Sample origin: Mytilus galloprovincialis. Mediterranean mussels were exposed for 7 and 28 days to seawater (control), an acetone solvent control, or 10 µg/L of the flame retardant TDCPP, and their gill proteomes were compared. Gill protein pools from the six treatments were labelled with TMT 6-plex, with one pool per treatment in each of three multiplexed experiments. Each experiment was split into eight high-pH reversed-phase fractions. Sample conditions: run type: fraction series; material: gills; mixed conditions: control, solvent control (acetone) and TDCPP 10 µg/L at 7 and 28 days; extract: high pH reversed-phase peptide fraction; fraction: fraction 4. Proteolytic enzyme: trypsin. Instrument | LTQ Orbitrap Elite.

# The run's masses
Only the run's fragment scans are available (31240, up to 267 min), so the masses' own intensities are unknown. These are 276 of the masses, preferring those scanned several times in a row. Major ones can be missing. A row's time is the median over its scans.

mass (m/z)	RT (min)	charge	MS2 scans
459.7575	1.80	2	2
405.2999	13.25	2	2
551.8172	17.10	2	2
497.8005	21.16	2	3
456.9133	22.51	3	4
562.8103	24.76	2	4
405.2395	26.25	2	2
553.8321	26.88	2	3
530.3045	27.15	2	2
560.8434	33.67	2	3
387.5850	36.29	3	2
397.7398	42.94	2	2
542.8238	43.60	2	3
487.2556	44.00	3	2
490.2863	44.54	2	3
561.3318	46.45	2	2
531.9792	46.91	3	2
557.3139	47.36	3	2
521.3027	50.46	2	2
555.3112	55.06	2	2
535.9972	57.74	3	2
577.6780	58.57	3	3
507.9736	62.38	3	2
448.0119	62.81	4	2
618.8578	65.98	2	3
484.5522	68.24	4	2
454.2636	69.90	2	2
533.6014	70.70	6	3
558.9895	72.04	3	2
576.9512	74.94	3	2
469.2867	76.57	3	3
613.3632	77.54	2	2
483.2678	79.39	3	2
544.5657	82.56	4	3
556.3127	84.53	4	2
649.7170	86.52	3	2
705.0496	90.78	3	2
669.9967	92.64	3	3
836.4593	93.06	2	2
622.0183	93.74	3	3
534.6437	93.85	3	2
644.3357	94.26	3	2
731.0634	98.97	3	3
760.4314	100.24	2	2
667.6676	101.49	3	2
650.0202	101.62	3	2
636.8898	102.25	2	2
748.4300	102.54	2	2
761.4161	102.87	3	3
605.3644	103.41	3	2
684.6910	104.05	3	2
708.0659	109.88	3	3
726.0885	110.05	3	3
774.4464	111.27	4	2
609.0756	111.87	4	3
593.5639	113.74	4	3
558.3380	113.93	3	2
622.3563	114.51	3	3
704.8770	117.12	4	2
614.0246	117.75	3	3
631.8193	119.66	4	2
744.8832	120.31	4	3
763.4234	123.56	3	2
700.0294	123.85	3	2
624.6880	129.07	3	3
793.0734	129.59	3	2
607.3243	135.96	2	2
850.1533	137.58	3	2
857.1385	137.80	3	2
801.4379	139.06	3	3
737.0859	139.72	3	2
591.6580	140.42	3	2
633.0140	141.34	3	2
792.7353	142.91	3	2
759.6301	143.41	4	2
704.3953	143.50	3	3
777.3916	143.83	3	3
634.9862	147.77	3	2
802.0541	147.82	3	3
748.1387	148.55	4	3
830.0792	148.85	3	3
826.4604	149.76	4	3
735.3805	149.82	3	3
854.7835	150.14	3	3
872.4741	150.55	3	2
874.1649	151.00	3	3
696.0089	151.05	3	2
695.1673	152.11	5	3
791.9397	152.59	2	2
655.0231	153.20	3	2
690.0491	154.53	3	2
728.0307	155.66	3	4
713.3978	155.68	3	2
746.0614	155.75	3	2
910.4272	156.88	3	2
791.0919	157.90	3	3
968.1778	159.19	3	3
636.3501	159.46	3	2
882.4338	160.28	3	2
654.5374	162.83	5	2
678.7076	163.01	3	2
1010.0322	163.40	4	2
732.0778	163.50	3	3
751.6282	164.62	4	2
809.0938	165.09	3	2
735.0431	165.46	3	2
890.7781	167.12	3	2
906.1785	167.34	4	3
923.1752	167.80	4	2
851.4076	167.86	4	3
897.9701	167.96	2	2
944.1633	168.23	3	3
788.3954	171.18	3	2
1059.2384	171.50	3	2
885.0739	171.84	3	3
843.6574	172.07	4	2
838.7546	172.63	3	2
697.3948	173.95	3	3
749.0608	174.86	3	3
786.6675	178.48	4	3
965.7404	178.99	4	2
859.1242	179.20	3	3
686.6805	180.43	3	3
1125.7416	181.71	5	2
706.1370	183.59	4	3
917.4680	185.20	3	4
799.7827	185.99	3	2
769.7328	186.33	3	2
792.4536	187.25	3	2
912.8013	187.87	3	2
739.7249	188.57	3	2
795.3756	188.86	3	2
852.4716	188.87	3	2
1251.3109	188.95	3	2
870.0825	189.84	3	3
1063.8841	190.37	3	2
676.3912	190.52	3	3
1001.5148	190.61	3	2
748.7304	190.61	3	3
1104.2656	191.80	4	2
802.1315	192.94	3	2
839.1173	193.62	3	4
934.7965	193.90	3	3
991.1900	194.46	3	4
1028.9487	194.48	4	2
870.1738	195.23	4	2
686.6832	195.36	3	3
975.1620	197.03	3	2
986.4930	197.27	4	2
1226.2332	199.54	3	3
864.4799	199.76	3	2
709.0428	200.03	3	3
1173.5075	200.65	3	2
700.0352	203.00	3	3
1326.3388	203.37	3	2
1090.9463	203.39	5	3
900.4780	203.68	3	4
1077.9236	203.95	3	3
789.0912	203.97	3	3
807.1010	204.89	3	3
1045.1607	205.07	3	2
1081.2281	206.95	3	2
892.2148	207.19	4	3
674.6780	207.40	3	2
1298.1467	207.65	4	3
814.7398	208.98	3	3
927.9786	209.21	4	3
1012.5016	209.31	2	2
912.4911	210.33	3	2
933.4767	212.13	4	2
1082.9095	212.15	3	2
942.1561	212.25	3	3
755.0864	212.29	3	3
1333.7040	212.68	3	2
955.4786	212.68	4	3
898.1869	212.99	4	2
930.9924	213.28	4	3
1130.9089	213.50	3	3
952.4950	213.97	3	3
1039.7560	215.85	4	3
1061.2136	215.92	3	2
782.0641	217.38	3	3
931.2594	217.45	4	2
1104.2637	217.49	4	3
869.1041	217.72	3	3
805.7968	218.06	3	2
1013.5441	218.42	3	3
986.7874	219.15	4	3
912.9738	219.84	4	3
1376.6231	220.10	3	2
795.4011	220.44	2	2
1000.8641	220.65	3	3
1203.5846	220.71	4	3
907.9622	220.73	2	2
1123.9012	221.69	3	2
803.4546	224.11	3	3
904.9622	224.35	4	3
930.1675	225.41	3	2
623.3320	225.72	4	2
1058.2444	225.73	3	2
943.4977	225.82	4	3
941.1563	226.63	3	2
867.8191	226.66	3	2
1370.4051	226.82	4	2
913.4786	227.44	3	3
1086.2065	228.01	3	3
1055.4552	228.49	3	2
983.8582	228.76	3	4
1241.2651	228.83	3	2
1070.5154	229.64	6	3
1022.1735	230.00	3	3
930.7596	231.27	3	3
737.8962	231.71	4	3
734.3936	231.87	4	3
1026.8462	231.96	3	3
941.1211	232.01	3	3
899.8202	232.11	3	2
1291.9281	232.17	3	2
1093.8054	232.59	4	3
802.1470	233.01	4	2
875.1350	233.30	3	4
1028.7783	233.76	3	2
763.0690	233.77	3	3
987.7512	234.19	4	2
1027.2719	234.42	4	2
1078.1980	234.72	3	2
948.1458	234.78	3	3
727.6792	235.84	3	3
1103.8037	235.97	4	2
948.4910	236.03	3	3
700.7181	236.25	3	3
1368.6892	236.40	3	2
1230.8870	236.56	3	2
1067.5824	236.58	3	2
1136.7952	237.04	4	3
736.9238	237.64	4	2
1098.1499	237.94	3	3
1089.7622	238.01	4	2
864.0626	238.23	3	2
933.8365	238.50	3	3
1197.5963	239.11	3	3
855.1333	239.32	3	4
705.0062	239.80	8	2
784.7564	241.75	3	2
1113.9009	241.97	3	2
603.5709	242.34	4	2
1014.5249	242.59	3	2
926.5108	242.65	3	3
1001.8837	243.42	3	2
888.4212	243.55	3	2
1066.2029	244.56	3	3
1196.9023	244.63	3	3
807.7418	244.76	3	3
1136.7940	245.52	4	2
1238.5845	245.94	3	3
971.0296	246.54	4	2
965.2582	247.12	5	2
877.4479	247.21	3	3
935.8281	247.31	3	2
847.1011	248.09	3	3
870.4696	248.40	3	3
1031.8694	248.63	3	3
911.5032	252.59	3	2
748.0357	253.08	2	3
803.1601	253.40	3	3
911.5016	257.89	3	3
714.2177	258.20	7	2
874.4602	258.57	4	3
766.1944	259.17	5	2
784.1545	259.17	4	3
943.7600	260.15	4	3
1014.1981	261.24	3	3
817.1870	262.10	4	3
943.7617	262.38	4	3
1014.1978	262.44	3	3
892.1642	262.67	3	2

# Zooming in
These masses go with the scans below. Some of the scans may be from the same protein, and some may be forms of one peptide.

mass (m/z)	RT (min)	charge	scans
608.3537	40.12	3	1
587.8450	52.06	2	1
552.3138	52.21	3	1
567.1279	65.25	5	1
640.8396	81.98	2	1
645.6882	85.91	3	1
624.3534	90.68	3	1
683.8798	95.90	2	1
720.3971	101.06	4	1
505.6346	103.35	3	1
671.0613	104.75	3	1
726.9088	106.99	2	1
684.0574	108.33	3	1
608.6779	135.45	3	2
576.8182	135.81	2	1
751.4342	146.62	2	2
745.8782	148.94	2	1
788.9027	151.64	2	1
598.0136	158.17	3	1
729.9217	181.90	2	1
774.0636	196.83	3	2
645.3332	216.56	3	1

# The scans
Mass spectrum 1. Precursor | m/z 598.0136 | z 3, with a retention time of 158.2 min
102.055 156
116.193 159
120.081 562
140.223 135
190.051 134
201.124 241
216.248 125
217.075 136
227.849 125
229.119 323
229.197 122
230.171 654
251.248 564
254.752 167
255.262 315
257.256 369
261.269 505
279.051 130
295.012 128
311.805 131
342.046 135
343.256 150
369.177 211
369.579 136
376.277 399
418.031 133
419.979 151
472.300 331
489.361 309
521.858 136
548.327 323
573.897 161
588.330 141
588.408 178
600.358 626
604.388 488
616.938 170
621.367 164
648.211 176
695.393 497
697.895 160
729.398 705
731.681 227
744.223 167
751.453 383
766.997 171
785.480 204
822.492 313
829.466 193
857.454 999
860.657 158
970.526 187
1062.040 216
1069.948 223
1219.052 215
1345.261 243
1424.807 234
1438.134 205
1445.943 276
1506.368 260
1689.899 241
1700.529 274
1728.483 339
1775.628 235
Proposed peptide: [TMT6plex]-LEQEQLAFDLK[TMT6plex] (confidence 0.99)
Peaks accounted for: y1 +K[TMT6plex] = 376.28 | y2 +L = 489.36 | y3 +D = 604.39 | y4 +F = 751.45 | y5 +A = 822.49 | b1 +[TMT6plex]-L = 343.26 | b2 +E = 472.30 | b3 +Q = 600.36 | b4 +E = 729.40 | b5 +Q = 857.45 | y8-NH3^2 = 588.33 | a5 = 829.47 | Imm-E = 102.06 | Imm-F = 120.08 | tag ion = 230.17

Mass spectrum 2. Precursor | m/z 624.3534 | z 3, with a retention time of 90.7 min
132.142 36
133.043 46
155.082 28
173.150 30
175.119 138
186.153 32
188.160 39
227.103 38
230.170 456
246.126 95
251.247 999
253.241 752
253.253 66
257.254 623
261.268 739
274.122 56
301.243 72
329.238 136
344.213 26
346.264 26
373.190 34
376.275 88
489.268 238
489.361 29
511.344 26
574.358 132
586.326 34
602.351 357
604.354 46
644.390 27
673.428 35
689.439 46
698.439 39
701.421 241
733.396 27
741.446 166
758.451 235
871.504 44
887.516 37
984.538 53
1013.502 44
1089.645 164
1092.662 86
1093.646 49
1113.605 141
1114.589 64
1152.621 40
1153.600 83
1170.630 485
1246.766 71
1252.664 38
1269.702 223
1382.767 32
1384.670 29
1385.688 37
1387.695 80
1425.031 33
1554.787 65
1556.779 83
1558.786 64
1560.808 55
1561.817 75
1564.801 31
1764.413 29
Proposed peptide: [TMT6plex]-VC[Carbamidomethyl]LVGPEEPK[TMT6plex]ER (confidence 0.99)
Peaks accounted for: y1 +R = 175.12 | y5 = 887.52 | y7 +PE = 1113.61 | y8 +G = 1170.63 | y9 +V = 1269.70 | y10 +L = 1382.77 | b1 +[TMT6plex]-V = 329.24 | b2 +C[Carbamidomethyl] = 489.27 | b3 +L = 602.35 | b4 +V = 701.42 | b5 +G = 758.45 | b7 +PE = 984.54 | y3-NH3 = 644.39 | y4-NH3 = 741.45 | y8-H2O = 1152.62 | y8-NH3 = 1153.60 | y9-NH3 = 1252.66 | a1 = 301.24 | a3 = 574.36 | a4 = 673.43 | internal C[Carbamidomethyl]LV = 373.19 | Imm-C(cam) = 133.04 | tag ion = 230.17

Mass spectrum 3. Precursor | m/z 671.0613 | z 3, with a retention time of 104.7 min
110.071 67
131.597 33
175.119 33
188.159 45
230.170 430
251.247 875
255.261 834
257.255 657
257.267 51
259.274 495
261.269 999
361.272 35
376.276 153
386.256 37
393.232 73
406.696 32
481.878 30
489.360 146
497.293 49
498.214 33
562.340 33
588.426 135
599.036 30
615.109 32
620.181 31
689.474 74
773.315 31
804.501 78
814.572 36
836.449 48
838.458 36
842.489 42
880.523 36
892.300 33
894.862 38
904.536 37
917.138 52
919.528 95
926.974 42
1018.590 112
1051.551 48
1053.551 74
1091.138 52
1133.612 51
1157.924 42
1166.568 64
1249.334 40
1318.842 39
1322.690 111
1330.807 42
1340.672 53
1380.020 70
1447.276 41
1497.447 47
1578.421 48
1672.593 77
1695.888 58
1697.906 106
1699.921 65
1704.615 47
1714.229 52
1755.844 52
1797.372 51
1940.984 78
Proposed peptide: [TMT6plex]-YK[TMT6plex]QDVDDTVLK[TMT6plex] (confidence 0.90)
Peaks accounted for: y1 +K[TMT6plex] = 376.28 | y2 +L = 489.36 | y3 +V = 588.43 | y4 +T = 689.47 | y5 +D = 804.50 | y6 +D = 919.53 | y7 +V = 1018.59 | y8 +D = 1133.61 | b1 +[TMT6plex]-Y = 393.23 | b4^2 +K[TMT6plex]QD = 497.29 | b7 +VDD = 1322.69 | tag ion = 230.17

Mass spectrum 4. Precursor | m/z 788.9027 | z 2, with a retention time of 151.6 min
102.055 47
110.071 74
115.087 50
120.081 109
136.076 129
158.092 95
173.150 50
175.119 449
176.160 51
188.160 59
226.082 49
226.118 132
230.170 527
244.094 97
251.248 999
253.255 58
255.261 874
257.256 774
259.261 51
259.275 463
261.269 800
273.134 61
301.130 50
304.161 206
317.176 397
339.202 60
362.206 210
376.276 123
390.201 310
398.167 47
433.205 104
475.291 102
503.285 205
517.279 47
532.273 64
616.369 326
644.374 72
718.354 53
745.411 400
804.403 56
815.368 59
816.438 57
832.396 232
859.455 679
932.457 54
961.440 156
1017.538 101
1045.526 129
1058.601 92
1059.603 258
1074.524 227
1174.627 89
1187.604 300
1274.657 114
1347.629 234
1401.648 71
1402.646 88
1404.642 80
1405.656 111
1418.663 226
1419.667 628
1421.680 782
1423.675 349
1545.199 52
Proposed peptide: [TMT6plex]-C[Carbamidomethyl]LLENWVEER (confidence 0.99)
Peaks accounted for: y1 +R = 175.12 | y2 +E = 304.16 | y3 +E = 433.21 | y4 +V = 532.27 | y5 +W = 718.35 | y6 +N = 832.40 | y7 +E = 961.44 | y8 +L = 1074.52 | y9 +L = 1187.60 | b1 +[TMT6plex]-C[Carbamidomethyl] = 390.20 | b2 +L = 503.29 | b3 +L = 616.37 | b4 +E = 745.41 | b5 +N = 859.46 | b6 +W = 1045.53 | y1-NH3 = 158.09 | y6-NH3 = 815.37 | a1 = 362.21 | a2 = 475.29 | a6 = 1017.54 | Imm-E = 102.06 | tag ion = 230.17

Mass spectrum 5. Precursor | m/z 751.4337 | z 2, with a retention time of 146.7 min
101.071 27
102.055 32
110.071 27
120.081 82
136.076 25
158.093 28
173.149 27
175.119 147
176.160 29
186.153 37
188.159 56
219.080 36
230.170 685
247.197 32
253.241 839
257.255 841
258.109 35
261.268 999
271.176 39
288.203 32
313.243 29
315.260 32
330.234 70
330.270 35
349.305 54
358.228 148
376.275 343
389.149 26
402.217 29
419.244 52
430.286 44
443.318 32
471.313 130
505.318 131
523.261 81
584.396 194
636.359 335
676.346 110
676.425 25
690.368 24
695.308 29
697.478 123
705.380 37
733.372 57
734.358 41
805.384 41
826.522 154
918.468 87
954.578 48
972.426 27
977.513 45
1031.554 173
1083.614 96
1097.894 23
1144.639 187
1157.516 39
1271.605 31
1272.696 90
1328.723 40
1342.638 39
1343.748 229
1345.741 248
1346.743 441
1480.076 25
Proposed peptide: [TMT6plex]-QLLLEQEMLR (confidence 0.99)
Peaks accounted for: y1 +R = 175.12 | y2 +L = 288.20 | y3 +M = 419.24 | y5 +QE = 676.35 | y6 +E = 805.38 | y7 +L = 918.47 | y8 +L = 1031.55 | y9 +L = 1144.64 | b1 +[TMT6plex]-Q = 358.23 | b2 +L = 471.31 | b3 +L = 584.40 | b4 +L = 697.48 | b5 +E = 826.52 | b6 +Q = 954.58 | b7 +E = 1083.61 | y1-NH3 = 158.09 | y2-NH3 = 271.18 | y3-NH3 = 402.22 | a1 = 330.23 | a2 = 443.32 | internal QEM = 389.15 | Imm-Q = 101.07 | Imm-E = 102.06 | tag ion = 230.17

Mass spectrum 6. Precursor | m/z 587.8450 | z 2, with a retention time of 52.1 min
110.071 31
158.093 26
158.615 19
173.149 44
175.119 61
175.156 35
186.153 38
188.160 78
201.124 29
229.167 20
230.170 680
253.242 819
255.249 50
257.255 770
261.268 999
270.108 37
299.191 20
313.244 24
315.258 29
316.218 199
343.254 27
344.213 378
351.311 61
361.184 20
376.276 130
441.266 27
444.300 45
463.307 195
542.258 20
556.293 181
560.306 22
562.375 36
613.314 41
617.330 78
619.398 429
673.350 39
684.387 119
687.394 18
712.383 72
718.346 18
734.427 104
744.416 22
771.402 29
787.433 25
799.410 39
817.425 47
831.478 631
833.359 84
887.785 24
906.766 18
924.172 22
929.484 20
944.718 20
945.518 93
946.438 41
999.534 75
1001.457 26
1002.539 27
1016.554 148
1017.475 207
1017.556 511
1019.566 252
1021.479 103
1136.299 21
Proposed peptide: [TMT6plex]-NPDGVSK[TMT6plex] (confidence 0.99)
Peaks accounted for: y1 +K[TMT6plex] = 376.28 | y2 +S = 463.31 | y3 +V = 562.38 | y4 +G = 619.40 | y5 +D = 734.43 | y6 +P = 831.48 | b1 +[TMT6plex]-N = 344.21 | b2 +P = 441.27 | b3 +D = 556.29 | b4 +G = 613.31 | b5 +V = 712.38 | b6 +S = 799.41 | a1 = 316.22 | a5 = 684.39 | internal PDG = 270.11 | tag ion = 230.17

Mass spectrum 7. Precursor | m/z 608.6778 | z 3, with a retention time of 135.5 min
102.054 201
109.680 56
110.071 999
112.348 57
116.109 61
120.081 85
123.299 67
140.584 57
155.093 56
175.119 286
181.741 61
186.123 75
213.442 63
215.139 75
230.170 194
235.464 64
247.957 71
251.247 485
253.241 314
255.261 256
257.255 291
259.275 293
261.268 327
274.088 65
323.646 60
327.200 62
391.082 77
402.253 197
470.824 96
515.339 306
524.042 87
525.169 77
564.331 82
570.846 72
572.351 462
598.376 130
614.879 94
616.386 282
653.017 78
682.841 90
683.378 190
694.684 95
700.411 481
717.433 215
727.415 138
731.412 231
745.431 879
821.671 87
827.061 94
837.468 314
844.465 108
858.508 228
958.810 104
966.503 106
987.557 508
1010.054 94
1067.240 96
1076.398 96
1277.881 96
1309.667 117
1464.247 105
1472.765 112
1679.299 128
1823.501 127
Proposed peptide: [TMT6plex]-ATITELEHQLNVAR (confidence 0.99)
Peaks accounted for: y1 +R = 175.12 | y5 = 572.35 | y6 +Q = 700.41 | y7 +H = 837.47 | y8 +E = 966.50 | y11 +TEL = 1309.67 | b2 +[TMT6plex]-AT = 402.25 | b3 +I = 515.34 | b4 +T = 616.39 | b5 +E = 745.43 | b6 +L = 858.51 | b7 +E = 987.56 | b10^2 +HQL = 683.38 | b4-H2O = 598.38 | b5-H2O = 727.42 | a5 = 717.43 | internal TI = 215.14 | internal LNV = 327.20 | Imm-E = 102.05 | Imm-H = 110.07 | tag ion = 230.17

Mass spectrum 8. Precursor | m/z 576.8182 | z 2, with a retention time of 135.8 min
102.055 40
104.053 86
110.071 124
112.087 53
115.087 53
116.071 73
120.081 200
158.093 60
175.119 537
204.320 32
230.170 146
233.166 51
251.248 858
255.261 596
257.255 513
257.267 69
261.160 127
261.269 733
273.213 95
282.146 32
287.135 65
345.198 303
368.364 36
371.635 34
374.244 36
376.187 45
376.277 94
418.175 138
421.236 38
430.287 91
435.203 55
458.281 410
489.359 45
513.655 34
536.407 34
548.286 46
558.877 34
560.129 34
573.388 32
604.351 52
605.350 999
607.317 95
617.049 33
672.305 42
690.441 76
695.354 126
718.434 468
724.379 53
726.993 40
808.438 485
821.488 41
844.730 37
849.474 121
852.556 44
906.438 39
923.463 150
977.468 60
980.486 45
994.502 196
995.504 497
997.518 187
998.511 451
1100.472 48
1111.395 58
Proposed peptide: [TMT6plex]-DLFIMER (confidence 0.99)
Peaks accounted for: y1 +R = 175.12 | y3 +ME = 435.20 | y4 +I = 548.29 | y5 +F = 695.35 | y6 +L = 808.44 | b1 +[TMT6plex]-D = 345.20 | b2 +L = 458.28 | b3 +F = 605.35 | b4 +I = 718.43 | b5 +M = 849.47 | y1-NH3 = 158.09 | y2-NH3 = 287.14 | y3-NH3 = 418.18 | a2 = 430.29 | a4 = 690.44 | internal LFI = 374.24 | Imm-E = 102.06 | Imm-M = 104.05 | Imm-R-NH3 = 112.09 | Imm-F = 120.08 | tag ion = 230.17

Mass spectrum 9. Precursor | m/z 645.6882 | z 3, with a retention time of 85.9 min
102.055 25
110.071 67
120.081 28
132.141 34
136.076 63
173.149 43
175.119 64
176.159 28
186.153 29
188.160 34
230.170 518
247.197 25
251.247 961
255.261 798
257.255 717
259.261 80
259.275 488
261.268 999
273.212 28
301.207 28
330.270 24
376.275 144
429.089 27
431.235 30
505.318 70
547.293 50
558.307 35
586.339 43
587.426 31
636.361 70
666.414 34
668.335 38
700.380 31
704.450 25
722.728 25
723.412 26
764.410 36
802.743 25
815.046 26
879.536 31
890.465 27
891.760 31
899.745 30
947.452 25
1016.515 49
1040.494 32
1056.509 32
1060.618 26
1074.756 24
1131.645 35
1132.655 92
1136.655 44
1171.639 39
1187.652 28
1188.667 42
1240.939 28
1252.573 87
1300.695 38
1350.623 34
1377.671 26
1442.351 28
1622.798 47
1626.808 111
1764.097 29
Proposed peptide: [TMT6plex]-K[TMT6plex]YEYEQMEK[TMT6plex] (confidence 0.90)
Peaks accounted for: y1 +K[TMT6plex] = 376.28 | y2 +E = 505.32 | y3 +M = 636.36 | y4 +Q = 764.41 | y6 +YE = 1056.51 | b1 +[TMT6plex]-K[TMT6plex] = 587.43 | b3 +YE = 879.54 | b5 +YE = 1171.64 | Imm-E = 102.06 | Imm-Y = 136.08 | tag ion = 230.17

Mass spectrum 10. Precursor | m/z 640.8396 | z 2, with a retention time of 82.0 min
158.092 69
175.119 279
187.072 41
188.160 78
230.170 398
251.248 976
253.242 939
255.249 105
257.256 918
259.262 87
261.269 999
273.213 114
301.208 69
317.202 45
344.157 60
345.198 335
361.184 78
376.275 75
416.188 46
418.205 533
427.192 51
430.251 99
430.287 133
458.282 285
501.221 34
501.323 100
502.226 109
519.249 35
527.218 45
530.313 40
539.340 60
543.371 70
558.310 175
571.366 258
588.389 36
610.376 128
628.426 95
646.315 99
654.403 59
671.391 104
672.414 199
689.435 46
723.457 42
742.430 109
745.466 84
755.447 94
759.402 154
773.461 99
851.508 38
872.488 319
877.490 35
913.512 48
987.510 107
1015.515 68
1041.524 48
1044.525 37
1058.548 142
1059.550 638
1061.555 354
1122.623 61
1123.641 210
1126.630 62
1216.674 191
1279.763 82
Proposed peptide: [TMT6plex]-DLLTTM[Oxidation]GER (confidence 0.99)
Peaks accounted for: y1 +R = 175.12 | y3 +GE = 361.18 | b1 +[TMT6plex]-D = 345.20 | b2 +L = 458.28 | b3 +L = 571.37 | b4 +T = 672.41 | b5 +T = 773.46 | y1-NH3 = 158.09 | y3-NH3 = 344.16 | y6-CH4SO = 646.32 | y7-CH4SO = 759.40 | y8-CH4SO = 872.49 | b4-H2O = 654.40 | b5-H2O = 755.45 | a1 = 317.20 | a2 = 430.29 | a3 = 543.37 | a5 = 745.47 | tag ion = 230.17

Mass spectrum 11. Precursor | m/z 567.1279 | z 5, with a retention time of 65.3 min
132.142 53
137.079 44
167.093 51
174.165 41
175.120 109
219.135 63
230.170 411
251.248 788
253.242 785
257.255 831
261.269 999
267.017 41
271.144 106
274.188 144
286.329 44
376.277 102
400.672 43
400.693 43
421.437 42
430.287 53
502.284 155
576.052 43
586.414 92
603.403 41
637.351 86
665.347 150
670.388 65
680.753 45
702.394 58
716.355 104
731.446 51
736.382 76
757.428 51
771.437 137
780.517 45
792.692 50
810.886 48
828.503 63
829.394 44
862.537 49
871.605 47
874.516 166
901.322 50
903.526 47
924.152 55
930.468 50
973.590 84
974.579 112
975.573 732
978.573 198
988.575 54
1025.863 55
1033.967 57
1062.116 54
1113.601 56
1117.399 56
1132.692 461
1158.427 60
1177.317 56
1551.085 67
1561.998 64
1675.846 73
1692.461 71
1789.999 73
Proposed peptide: [TMT6plex]-EC[Carbamidomethyl]K[TMT6plex]PK[TMT6plex]EEK[TMT6plex]DTPVAEVR (confidence 0.90)
Peaks accounted for: y1 +R = 175.12 | y2 +V = 274.19 | y6 = 670.39 | y7 +T = 771.44 | y13^2 = 978.57 | b8^2 = 973.59 | tag ion = 230.17

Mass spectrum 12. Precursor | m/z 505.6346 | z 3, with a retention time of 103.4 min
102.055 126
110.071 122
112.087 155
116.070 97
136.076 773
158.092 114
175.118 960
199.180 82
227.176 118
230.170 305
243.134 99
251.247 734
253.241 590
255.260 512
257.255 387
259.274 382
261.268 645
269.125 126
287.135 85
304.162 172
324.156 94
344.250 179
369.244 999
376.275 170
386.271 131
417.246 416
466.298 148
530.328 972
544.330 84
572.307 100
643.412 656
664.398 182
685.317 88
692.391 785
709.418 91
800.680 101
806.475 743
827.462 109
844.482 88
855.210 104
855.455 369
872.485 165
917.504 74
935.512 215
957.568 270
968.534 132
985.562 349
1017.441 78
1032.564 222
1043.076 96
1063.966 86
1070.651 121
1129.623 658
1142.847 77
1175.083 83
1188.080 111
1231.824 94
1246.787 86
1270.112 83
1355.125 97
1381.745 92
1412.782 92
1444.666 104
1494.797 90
Proposed peptide: [TMT6plex]-RPPEYLILER (confidence 0.99)
Peaks accounted for: y1 +R = 175.12 | y2 +E = 304.16 | y3 +L = 417.25 | y4 +I = 530.33 | y5 +L = 643.41 | y6 +Y = 806.48 | y7 +E = 935.51 | y8 +P = 1032.56 | y9 +P = 1129.62 | b1 +[TMT6plex]-R = 386.27 | b4 +PPE = 709.42 | b5 +Y = 872.49 | b6 +L = 985.56 | y1-NH3 = 158.09 | y2-NH3 = 287.14 | y7-H2O = 917.50 | b2-NH3 = 466.30 | b4-NH3 = 692.39 | b5-NH3 = 855.46 | b6-NH3 = 968.53 | a5 = 844.48 | a6 = 957.57 | internal LI-CO = 199.18 | internal LI = 227.18 | internal LE = 243.13 | internal PPE = 324.16 | Imm-E = 102.06 | Imm-R-NH3 = 112.09 | Imm-Y = 136.08 | tag ion = 230.17

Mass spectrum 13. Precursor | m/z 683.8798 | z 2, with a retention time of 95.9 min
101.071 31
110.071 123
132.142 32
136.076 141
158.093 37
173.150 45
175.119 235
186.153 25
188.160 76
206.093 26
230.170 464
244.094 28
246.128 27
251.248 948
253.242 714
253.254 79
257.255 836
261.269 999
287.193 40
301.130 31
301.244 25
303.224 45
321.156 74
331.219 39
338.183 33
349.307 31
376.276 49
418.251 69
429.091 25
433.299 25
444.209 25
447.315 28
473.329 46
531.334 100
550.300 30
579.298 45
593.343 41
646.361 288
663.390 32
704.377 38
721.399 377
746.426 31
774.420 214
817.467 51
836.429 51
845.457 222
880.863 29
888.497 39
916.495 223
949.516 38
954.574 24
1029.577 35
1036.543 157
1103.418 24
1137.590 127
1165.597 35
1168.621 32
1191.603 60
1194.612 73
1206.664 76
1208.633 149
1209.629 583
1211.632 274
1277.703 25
Proposed peptide: [TMT6plex]-TSIDQAALYR (confidence 0.99)
Peaks accounted for: y1 +R = 175.12 | y2 +Y = 338.18 | y5 +AAL = 593.34 | y6 +Q = 721.40 | y7 +D = 836.43 | y8 +I = 949.52 | y9 +S = 1036.54 | b1 +[TMT6plex]-T = 331.22 | b2 +S = 418.25 | b3 +I = 531.33 | b4 +D = 646.36 | b5 +Q = 774.42 | b6 +A = 845.46 | b7 +A = 916.50 | b8 +L = 1029.58 | y1-NH3 = 158.09 | y2-NH3 = 321.16 | y6-NH3 = 704.38 | a1 = 303.22 | a5 = 746.43 | a6 = 817.47 | a7 = 888.50 | internal SIDQ = 444.21 | Imm-Q = 101.07 | Imm-Y = 136.08 | tag ion = 230.17

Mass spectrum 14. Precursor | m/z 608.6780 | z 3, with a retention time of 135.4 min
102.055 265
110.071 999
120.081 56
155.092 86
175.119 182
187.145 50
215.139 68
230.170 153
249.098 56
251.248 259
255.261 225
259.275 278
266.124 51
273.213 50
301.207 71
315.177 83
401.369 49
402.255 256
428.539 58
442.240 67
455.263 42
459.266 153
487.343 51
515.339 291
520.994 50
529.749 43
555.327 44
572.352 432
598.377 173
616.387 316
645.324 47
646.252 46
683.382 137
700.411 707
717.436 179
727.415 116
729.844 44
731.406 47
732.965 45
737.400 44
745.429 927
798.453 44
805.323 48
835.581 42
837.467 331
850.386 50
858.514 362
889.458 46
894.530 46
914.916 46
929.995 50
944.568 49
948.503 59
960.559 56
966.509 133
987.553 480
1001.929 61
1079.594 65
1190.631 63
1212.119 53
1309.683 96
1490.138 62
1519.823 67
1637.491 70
The same precursor as scan 7 and at about the same time. Recurring here: that scan's b7, b10^2, y1, y5, y6, y7, y8 and y11.
Proposed peptide: [TMT6plex]-ATITELEHQLNVAR (confidence 0.99)
Peaks accounted for: y1 +R = 175.12 | y4 +NVA = 459.27 | y5 +L = 572.35 | y6 +Q = 700.41 | y7 +H = 837.47 | y8 +E = 966.51 | y9 +L = 1079.59 | y11 +TE = 1309.68 | b1 +[TMT6plex]-A = 301.21 | b2 +T = 402.26 | b3 +I = 515.34 | b4 +T = 616.39 | b5 +E = 745.43 | b6 +L = 858.51 | b7 +E = 987.55 | b10^2 +HQL = 683.38 | y4-NH3 = 442.24 | y5-NH3 = 555.33 | y8-H2O = 948.50 | y10-H2O = 1190.63 | b4-H2O = 598.38 | b5-H2O = 727.42 | a1 = 273.21 | a3 = 487.34 | a5 = 717.44 | internal TI-CO = 187.15 | internal TI = 215.14 | internal HQ = 266.12 | internal QLNV = 455.26 | Imm-E = 102.06 | Imm-H = 110.07 | tag ion = 230.17

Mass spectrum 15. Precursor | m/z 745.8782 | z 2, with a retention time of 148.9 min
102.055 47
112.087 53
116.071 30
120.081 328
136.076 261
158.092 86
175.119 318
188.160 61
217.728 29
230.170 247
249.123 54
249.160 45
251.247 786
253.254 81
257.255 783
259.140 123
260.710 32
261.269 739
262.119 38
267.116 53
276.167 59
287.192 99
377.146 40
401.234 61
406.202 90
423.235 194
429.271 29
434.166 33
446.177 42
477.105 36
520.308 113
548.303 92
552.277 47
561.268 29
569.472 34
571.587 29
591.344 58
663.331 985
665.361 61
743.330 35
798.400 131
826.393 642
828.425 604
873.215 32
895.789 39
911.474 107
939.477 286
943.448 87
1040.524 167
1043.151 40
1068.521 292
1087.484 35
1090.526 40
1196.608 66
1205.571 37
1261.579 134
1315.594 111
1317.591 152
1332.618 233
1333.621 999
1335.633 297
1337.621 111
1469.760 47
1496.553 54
Proposed peptide: [TMT6plex]-GNFDYLEFTR (confidence 0.99)
Peaks accounted for: y1 +R = 175.12 | y2 +T = 276.17 | y3 +F = 423.24 | y4 +E = 552.28 | y5 +L = 665.36 | y6 +Y = 828.43 | y7 +D = 943.45 | y8 +F = 1090.53 | b1 +[TMT6plex]-G = 287.19 | b2 +N = 401.23 | b3 +F = 548.30 | b4 +D = 663.33 | b5 +Y = 826.39 | b6 +L = 939.48 | b7 +E = 1068.52 | y1-NH3 = 158.09 | y2-NH3 = 259.14 | a3 = 520.31 | a5 = 798.40 | a7 = 1040.52 | internal FT = 249.12 | internal NF = 262.12 | internal NFD = 377.15 | Imm-E = 102.06 | Imm-R-NH3 = 112.09 | Imm-F = 120.08 | Imm-Y = 136.08 | tag ion = 230.17

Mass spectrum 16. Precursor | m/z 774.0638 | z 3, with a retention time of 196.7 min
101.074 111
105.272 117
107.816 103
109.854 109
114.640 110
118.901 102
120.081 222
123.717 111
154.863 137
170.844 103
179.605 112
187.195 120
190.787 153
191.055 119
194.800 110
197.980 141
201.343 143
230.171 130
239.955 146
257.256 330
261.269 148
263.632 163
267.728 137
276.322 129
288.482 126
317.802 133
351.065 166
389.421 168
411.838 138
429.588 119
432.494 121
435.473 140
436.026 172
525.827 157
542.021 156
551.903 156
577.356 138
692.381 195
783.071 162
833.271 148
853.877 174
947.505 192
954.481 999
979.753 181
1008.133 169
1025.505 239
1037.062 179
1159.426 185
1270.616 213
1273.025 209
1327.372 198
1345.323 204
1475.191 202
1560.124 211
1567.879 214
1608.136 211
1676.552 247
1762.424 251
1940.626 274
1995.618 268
Proposed peptide: [TMT6plex]-ALYDFDAINDDDLSFK[TMT6plex] (confidence 0.40)
Peaks accounted for: b3 +[TMT6plex]-ALY = 577.36 | b4 +D = 692.38 | b6 +FD = 954.48 | b7 +A = 1025.51 | Imm-F = 120.08 | tag ion = 230.17

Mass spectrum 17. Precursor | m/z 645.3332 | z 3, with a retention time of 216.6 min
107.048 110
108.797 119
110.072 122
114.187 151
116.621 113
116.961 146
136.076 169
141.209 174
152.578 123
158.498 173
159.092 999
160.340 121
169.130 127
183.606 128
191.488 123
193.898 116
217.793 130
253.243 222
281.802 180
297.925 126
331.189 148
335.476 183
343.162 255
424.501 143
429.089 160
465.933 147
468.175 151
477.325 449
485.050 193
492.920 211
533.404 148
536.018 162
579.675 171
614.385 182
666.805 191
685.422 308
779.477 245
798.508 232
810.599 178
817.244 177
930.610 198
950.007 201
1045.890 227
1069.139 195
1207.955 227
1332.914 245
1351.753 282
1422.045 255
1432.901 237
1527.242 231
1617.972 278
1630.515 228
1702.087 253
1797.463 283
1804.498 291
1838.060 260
Proposed peptide: [Acetyl]-SWDSYIDNLIAHTK[TMT6plex] (confidence 0.90)
Peaks accounted for: y2 +TK[TMT6plex] = 477.33 | y3 +H = 614.39 | y4 +A = 685.42 | y5 +I = 798.51 | internal IDN = 343.16 | Imm-H = 110.07 | Imm-Y = 136.08 | Imm-W = 159.09

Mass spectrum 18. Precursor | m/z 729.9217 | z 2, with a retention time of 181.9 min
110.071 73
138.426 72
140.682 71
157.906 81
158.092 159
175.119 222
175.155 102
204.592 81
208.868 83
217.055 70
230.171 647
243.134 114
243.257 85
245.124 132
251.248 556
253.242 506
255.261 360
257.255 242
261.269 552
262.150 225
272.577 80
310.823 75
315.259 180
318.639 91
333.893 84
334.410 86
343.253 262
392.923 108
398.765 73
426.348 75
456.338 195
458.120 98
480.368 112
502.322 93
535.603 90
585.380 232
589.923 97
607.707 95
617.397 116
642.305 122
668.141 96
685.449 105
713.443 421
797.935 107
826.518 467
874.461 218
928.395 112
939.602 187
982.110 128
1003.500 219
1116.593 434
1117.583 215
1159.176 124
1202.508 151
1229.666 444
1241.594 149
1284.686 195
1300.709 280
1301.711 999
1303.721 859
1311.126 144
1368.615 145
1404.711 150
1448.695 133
Proposed peptide: [TMT6plex]-ILEQLLEESR (confidence 0.99)
Peaks accounted for: y1 +R = 175.12 | y2 +S = 262.15 | y7 = 874.46 | y8 +E = 1003.50 | y9 +L = 1116.59 | b1 +[TMT6plex]-I = 343.25 | b2 +L = 456.34 | b3 +E = 585.38 | b4 +Q = 713.44 | b5 +L = 826.52 | b6 +L = 939.60 | y1-NH3 = 158.09 | y2-NH3 = 245.12 | a1 = 315.26 | tag ion = 230.17

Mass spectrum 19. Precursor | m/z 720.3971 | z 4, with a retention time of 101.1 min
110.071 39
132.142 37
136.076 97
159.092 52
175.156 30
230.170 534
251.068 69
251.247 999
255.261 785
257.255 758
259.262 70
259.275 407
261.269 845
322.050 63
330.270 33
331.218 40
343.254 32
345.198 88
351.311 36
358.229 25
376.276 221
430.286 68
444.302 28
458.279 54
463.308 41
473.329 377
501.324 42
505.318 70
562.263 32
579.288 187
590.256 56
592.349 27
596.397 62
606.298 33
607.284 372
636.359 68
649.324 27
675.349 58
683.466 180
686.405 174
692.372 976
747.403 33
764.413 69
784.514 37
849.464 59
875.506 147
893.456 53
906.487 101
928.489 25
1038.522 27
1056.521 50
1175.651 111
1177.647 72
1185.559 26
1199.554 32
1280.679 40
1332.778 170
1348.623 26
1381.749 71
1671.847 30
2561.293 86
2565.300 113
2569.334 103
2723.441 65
Relative to scan 9, the neutral mass is about 943.52 Da heavier. Recurring here: that scan's y1, y2, y3, y4 and y6.
Proposed peptide: [TMT6plex]-TIEENK[TMT6plex]K[TMT6plex]YEYEQMEK[TMT6plex] (confidence 0.90)
Peaks accounted for: y1 +K[TMT6plex] = 376.28 | y2 +E = 505.32 | y3 +M = 636.36 | y4 +Q = 764.41 | y5 +E = 893.46 | y6 +Y = 1056.52 | y7 +E = 1185.56 | y8 +Y = 1348.62 | b1 +[TMT6plex]-T = 331.22 | b2 +I = 444.30 | y6-H2O = 1038.52 | Imm-Y = 136.08 | tag ion = 230.17

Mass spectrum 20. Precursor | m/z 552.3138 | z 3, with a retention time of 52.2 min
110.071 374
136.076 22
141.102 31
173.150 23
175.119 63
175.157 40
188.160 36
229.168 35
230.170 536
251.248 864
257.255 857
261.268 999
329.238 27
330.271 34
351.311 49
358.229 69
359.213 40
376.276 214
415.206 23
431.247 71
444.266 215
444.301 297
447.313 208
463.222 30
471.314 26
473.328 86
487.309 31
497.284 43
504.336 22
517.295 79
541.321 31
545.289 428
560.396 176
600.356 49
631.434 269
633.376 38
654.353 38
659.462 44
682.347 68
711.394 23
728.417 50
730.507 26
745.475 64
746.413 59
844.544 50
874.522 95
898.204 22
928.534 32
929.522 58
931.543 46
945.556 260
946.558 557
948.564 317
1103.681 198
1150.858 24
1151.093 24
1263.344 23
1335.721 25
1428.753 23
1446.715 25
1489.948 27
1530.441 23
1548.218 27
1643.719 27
Proposed peptide: [TMT6plex]-SNNHENVALAK[TMT6plex] (confidence 0.99)
Peaks accounted for: y1 +K[TMT6plex] = 376.28 | y2 +A = 447.31 | y3 +L = 560.40 | y4 +A = 631.43 | y5 +V = 730.51 | y6 +N = 844.54 | b2 +[TMT6plex]-SN = 431.25 | b3 +N = 545.29 | b4 +H = 682.35 | b6^2 +EN = 463.22 | a3 = 517.30 | a4 = 654.35 | Imm-H = 110.07 | tag ion = 230.17

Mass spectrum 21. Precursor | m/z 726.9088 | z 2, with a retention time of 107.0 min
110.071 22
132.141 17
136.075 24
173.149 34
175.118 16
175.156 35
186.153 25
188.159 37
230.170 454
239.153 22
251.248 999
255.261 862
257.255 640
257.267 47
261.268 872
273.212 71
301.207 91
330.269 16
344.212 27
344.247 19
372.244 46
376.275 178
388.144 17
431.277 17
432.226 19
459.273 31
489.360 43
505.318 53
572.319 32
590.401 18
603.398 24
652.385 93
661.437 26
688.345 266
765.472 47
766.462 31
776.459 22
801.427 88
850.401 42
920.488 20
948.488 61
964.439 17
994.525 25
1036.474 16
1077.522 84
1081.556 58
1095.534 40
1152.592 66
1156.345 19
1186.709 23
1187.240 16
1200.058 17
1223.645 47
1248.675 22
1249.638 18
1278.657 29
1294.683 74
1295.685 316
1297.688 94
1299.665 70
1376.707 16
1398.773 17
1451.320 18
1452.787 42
Proposed peptide: [TMT6plex]-AASGGDIFEK[TMT6plex] (confidence 0.99)
Peaks accounted for: y1 +K[TMT6plex] = 376.28 | y2 +E = 505.32 | y3 +F = 652.39 | y4 +I = 765.47 | y7 +GGD = 994.53 | y8 +S = 1081.56 | y9 +A = 1152.59 | b1 +[TMT6plex]-A = 301.21 | b2 +A = 372.24 | b3 +S = 459.27 | b6 +GGD = 688.35 | b7 +I = 801.43 | b8 +F = 948.49 | b9 +E = 1077.52 | y6-NH3 = 920.49 | a1 = 273.21 | a2 = 344.25 | a3 = 431.28 | tag ion = 230.17

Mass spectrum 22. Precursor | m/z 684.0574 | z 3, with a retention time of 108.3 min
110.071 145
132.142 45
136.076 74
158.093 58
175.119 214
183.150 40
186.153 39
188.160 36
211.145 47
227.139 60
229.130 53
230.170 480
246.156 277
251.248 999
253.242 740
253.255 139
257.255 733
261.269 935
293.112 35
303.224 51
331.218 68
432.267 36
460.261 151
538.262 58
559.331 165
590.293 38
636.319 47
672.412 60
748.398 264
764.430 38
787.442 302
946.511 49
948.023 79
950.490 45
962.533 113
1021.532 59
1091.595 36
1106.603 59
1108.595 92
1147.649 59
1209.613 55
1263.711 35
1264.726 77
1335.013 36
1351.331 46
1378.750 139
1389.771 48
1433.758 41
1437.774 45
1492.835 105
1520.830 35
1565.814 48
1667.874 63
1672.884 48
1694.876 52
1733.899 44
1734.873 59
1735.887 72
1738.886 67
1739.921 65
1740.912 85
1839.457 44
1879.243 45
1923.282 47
Proposed peptide: [TMT6plex]-TEVLDTGK[TMT6plex]PIYEAR (confidence 0.99)
Peaks accounted for: y1 +R = 175.12 | y2 +A = 246.16 | y4 +YE = 538.26 | y6 +PI = 748.40 | y10 = 1378.75 | b1 +[TMT6plex]-T = 331.22 | b2 +E = 460.26 | b3 +V = 559.33 | b4 +L = 672.41 | b5 +D = 787.44 | y1-NH3 = 158.09 | y2-NH3 = 229.13 | a1 = 303.22 | a2 = 432.27 | Imm-Y = 136.08 | tag ion = 230.17

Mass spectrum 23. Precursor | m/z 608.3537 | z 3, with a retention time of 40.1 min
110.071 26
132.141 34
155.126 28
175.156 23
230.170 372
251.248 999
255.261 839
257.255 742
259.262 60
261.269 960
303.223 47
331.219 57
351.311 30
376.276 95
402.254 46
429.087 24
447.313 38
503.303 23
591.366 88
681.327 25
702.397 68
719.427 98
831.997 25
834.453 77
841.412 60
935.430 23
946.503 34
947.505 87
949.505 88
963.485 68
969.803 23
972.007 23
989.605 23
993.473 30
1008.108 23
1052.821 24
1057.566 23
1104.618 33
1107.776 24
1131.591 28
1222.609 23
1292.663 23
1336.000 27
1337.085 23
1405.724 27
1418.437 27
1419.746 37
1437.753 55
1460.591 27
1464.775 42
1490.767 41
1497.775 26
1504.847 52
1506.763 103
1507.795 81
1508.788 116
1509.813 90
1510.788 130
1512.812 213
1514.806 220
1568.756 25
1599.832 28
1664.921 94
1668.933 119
Proposed peptide: [TMT6plex]-TATK[TMT6plex]EDQGSAK[TMT6plex] (confidence 0.90)
Peaks accounted for: y1 +K[TMT6plex] = 376.28 | y2 +A = 447.31 | y4 +GS = 591.37 | y5 +Q = 719.43 | y6 +D = 834.45 | b1 +[TMT6plex]-T = 331.22 | b2 +A = 402.25 | b3 +T = 503.30 | b5 +K[TMT6plex]E = 989.61 | y5-NH3 = 702.40 | a1 = 303.22 | tag ion = 230.17

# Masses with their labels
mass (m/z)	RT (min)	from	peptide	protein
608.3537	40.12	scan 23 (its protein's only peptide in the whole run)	[TMT6plex]-TATK[TMT6plex]EDQGSAK[TMT6plex]	Peroxin-19 (A0A8B6D3K4) (rests on one peptide)
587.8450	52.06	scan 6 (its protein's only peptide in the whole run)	[TMT6plex]-NPDGVSK[TMT6plex]	RRM domain-containing protein (A0A8B6ELI7) (rests on one peptide)
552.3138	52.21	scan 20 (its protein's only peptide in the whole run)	[TMT6plex]-SNNHENVALAK[TMT6plex]	YTH domain-containing protein 1 (A0A8B6BS58) (rests on one peptide)
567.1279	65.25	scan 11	[TMT6plex]-EC[Carbamidomethyl]K[TMT6plex]PK[TMT6plex]EEK[TMT6plex]DTPVAEVR	Tubulin polymerization-promoting protein family member 3 (A0A8B6H364)
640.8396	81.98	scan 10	[TMT6plex]-DLLTTM[Oxidation]GER	Myosin regulatory light chain 12 (A0A8B6H870)
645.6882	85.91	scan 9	[TMT6plex]-K[TMT6plex]YEYEQMEK[TMT6plex]	Cilia- and flagella-associated protein 53 (A0A8B6BL13)
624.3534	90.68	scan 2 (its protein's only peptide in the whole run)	[TMT6plex]-VC[Carbamidomethyl]LVGPEEPK[TMT6plex]ER	a variant or close relative of FAD dependent oxidoreductase domain-containing protein (A0A8B6E619) (rests on one peptide)
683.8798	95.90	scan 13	[TMT6plex]-TSIDQAALYR	Peroxisomal multifunctional enzyme type 2 (A0A8B6HP91)
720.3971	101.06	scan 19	[TMT6plex]-TIEENK[TMT6plex]K[TMT6plex]YEYEQMEK[TMT6plex]	Cilia- and flagella-associated protein 53 (A0A8B6BL13)
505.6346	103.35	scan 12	[TMT6plex]-RPPEYLILER	Cilia- and flagella-associated protein 53 (A0A8B6BL13)
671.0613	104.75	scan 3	[TMT6plex]-YK[TMT6plex]QDVDDTVLK[TMT6plex]	CAP-Gly domain-containing linker protein 1 (A0A8B6HH45)
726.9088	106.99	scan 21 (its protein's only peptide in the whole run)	[TMT6plex]-AASGGDIFEK[TMT6plex]	Uncharacterized protein (A0A8B6H3J0) (rests on one peptide)
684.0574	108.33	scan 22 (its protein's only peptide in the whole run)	[TMT6plex]-TEVLDTGK[TMT6plex]PIYEAR	Aldehyde dehydrogenase family 9 member A1 (A0A8B6HMG6) (rests on one peptide)
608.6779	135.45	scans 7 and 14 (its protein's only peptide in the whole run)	[TMT6plex]-ATITELEHQLNVAR	Uncharacterized protein (A0A8B6DFZ1) (rests on one peptide)
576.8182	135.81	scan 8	[TMT6plex]-DLFIMER	Dynein axonemal intermediate chain 4 (A0A8B6H5P5)
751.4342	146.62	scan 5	[TMT6plex]-QLLLEQEMLR	Cilia- and flagella-associated protein 53 (A0A8B6BL13)
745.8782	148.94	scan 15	[TMT6plex]-GNFDYLEFTR	Myosin regulatory light chain 12 (A0A8B6H870)
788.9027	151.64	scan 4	[TMT6plex]-C[Carbamidomethyl]LLENWVEER	Sperm-associated antigen 8 (A0A8B6HUQ2)
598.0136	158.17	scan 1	[TMT6plex]-LEQEQLAFDLK[TMT6plex]	Cilia- and flagella-associated protein 53 (A0A8B6BL13)
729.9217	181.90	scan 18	[TMT6plex]-ILEQLLEESR	Cilia- and flagella-associated protein 53 (A0A8B6BL13)
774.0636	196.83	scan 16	[TMT6plex]-ALYDFDAINDDDLSFK[TMT6plex] (only a guess)	Tyrosine-protein kinase (A0A8B6HGT8), if the peptide is right
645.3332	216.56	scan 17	[Acetyl]-SWDSYIDNLIAHTK[TMT6plex]	Profilin (A0A8B6FT25)

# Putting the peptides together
- Scans 1, 5, 9, 12, 18 and 19: 6 peptides of Cilia- and flagella-associated protein 53 (MGAL_10B045798, A0A8B6BL13). These scans cover residues 175-184, 401-410, 446-466 and 569-583 of its 657 residues.
- Scans 10 and 15: 2 peptides of Myosin regulatory light chain 12 (MGAL_10B075508, A0A8B6H870). These scans cover residues 125-133 and 151-160 of its 169 residues.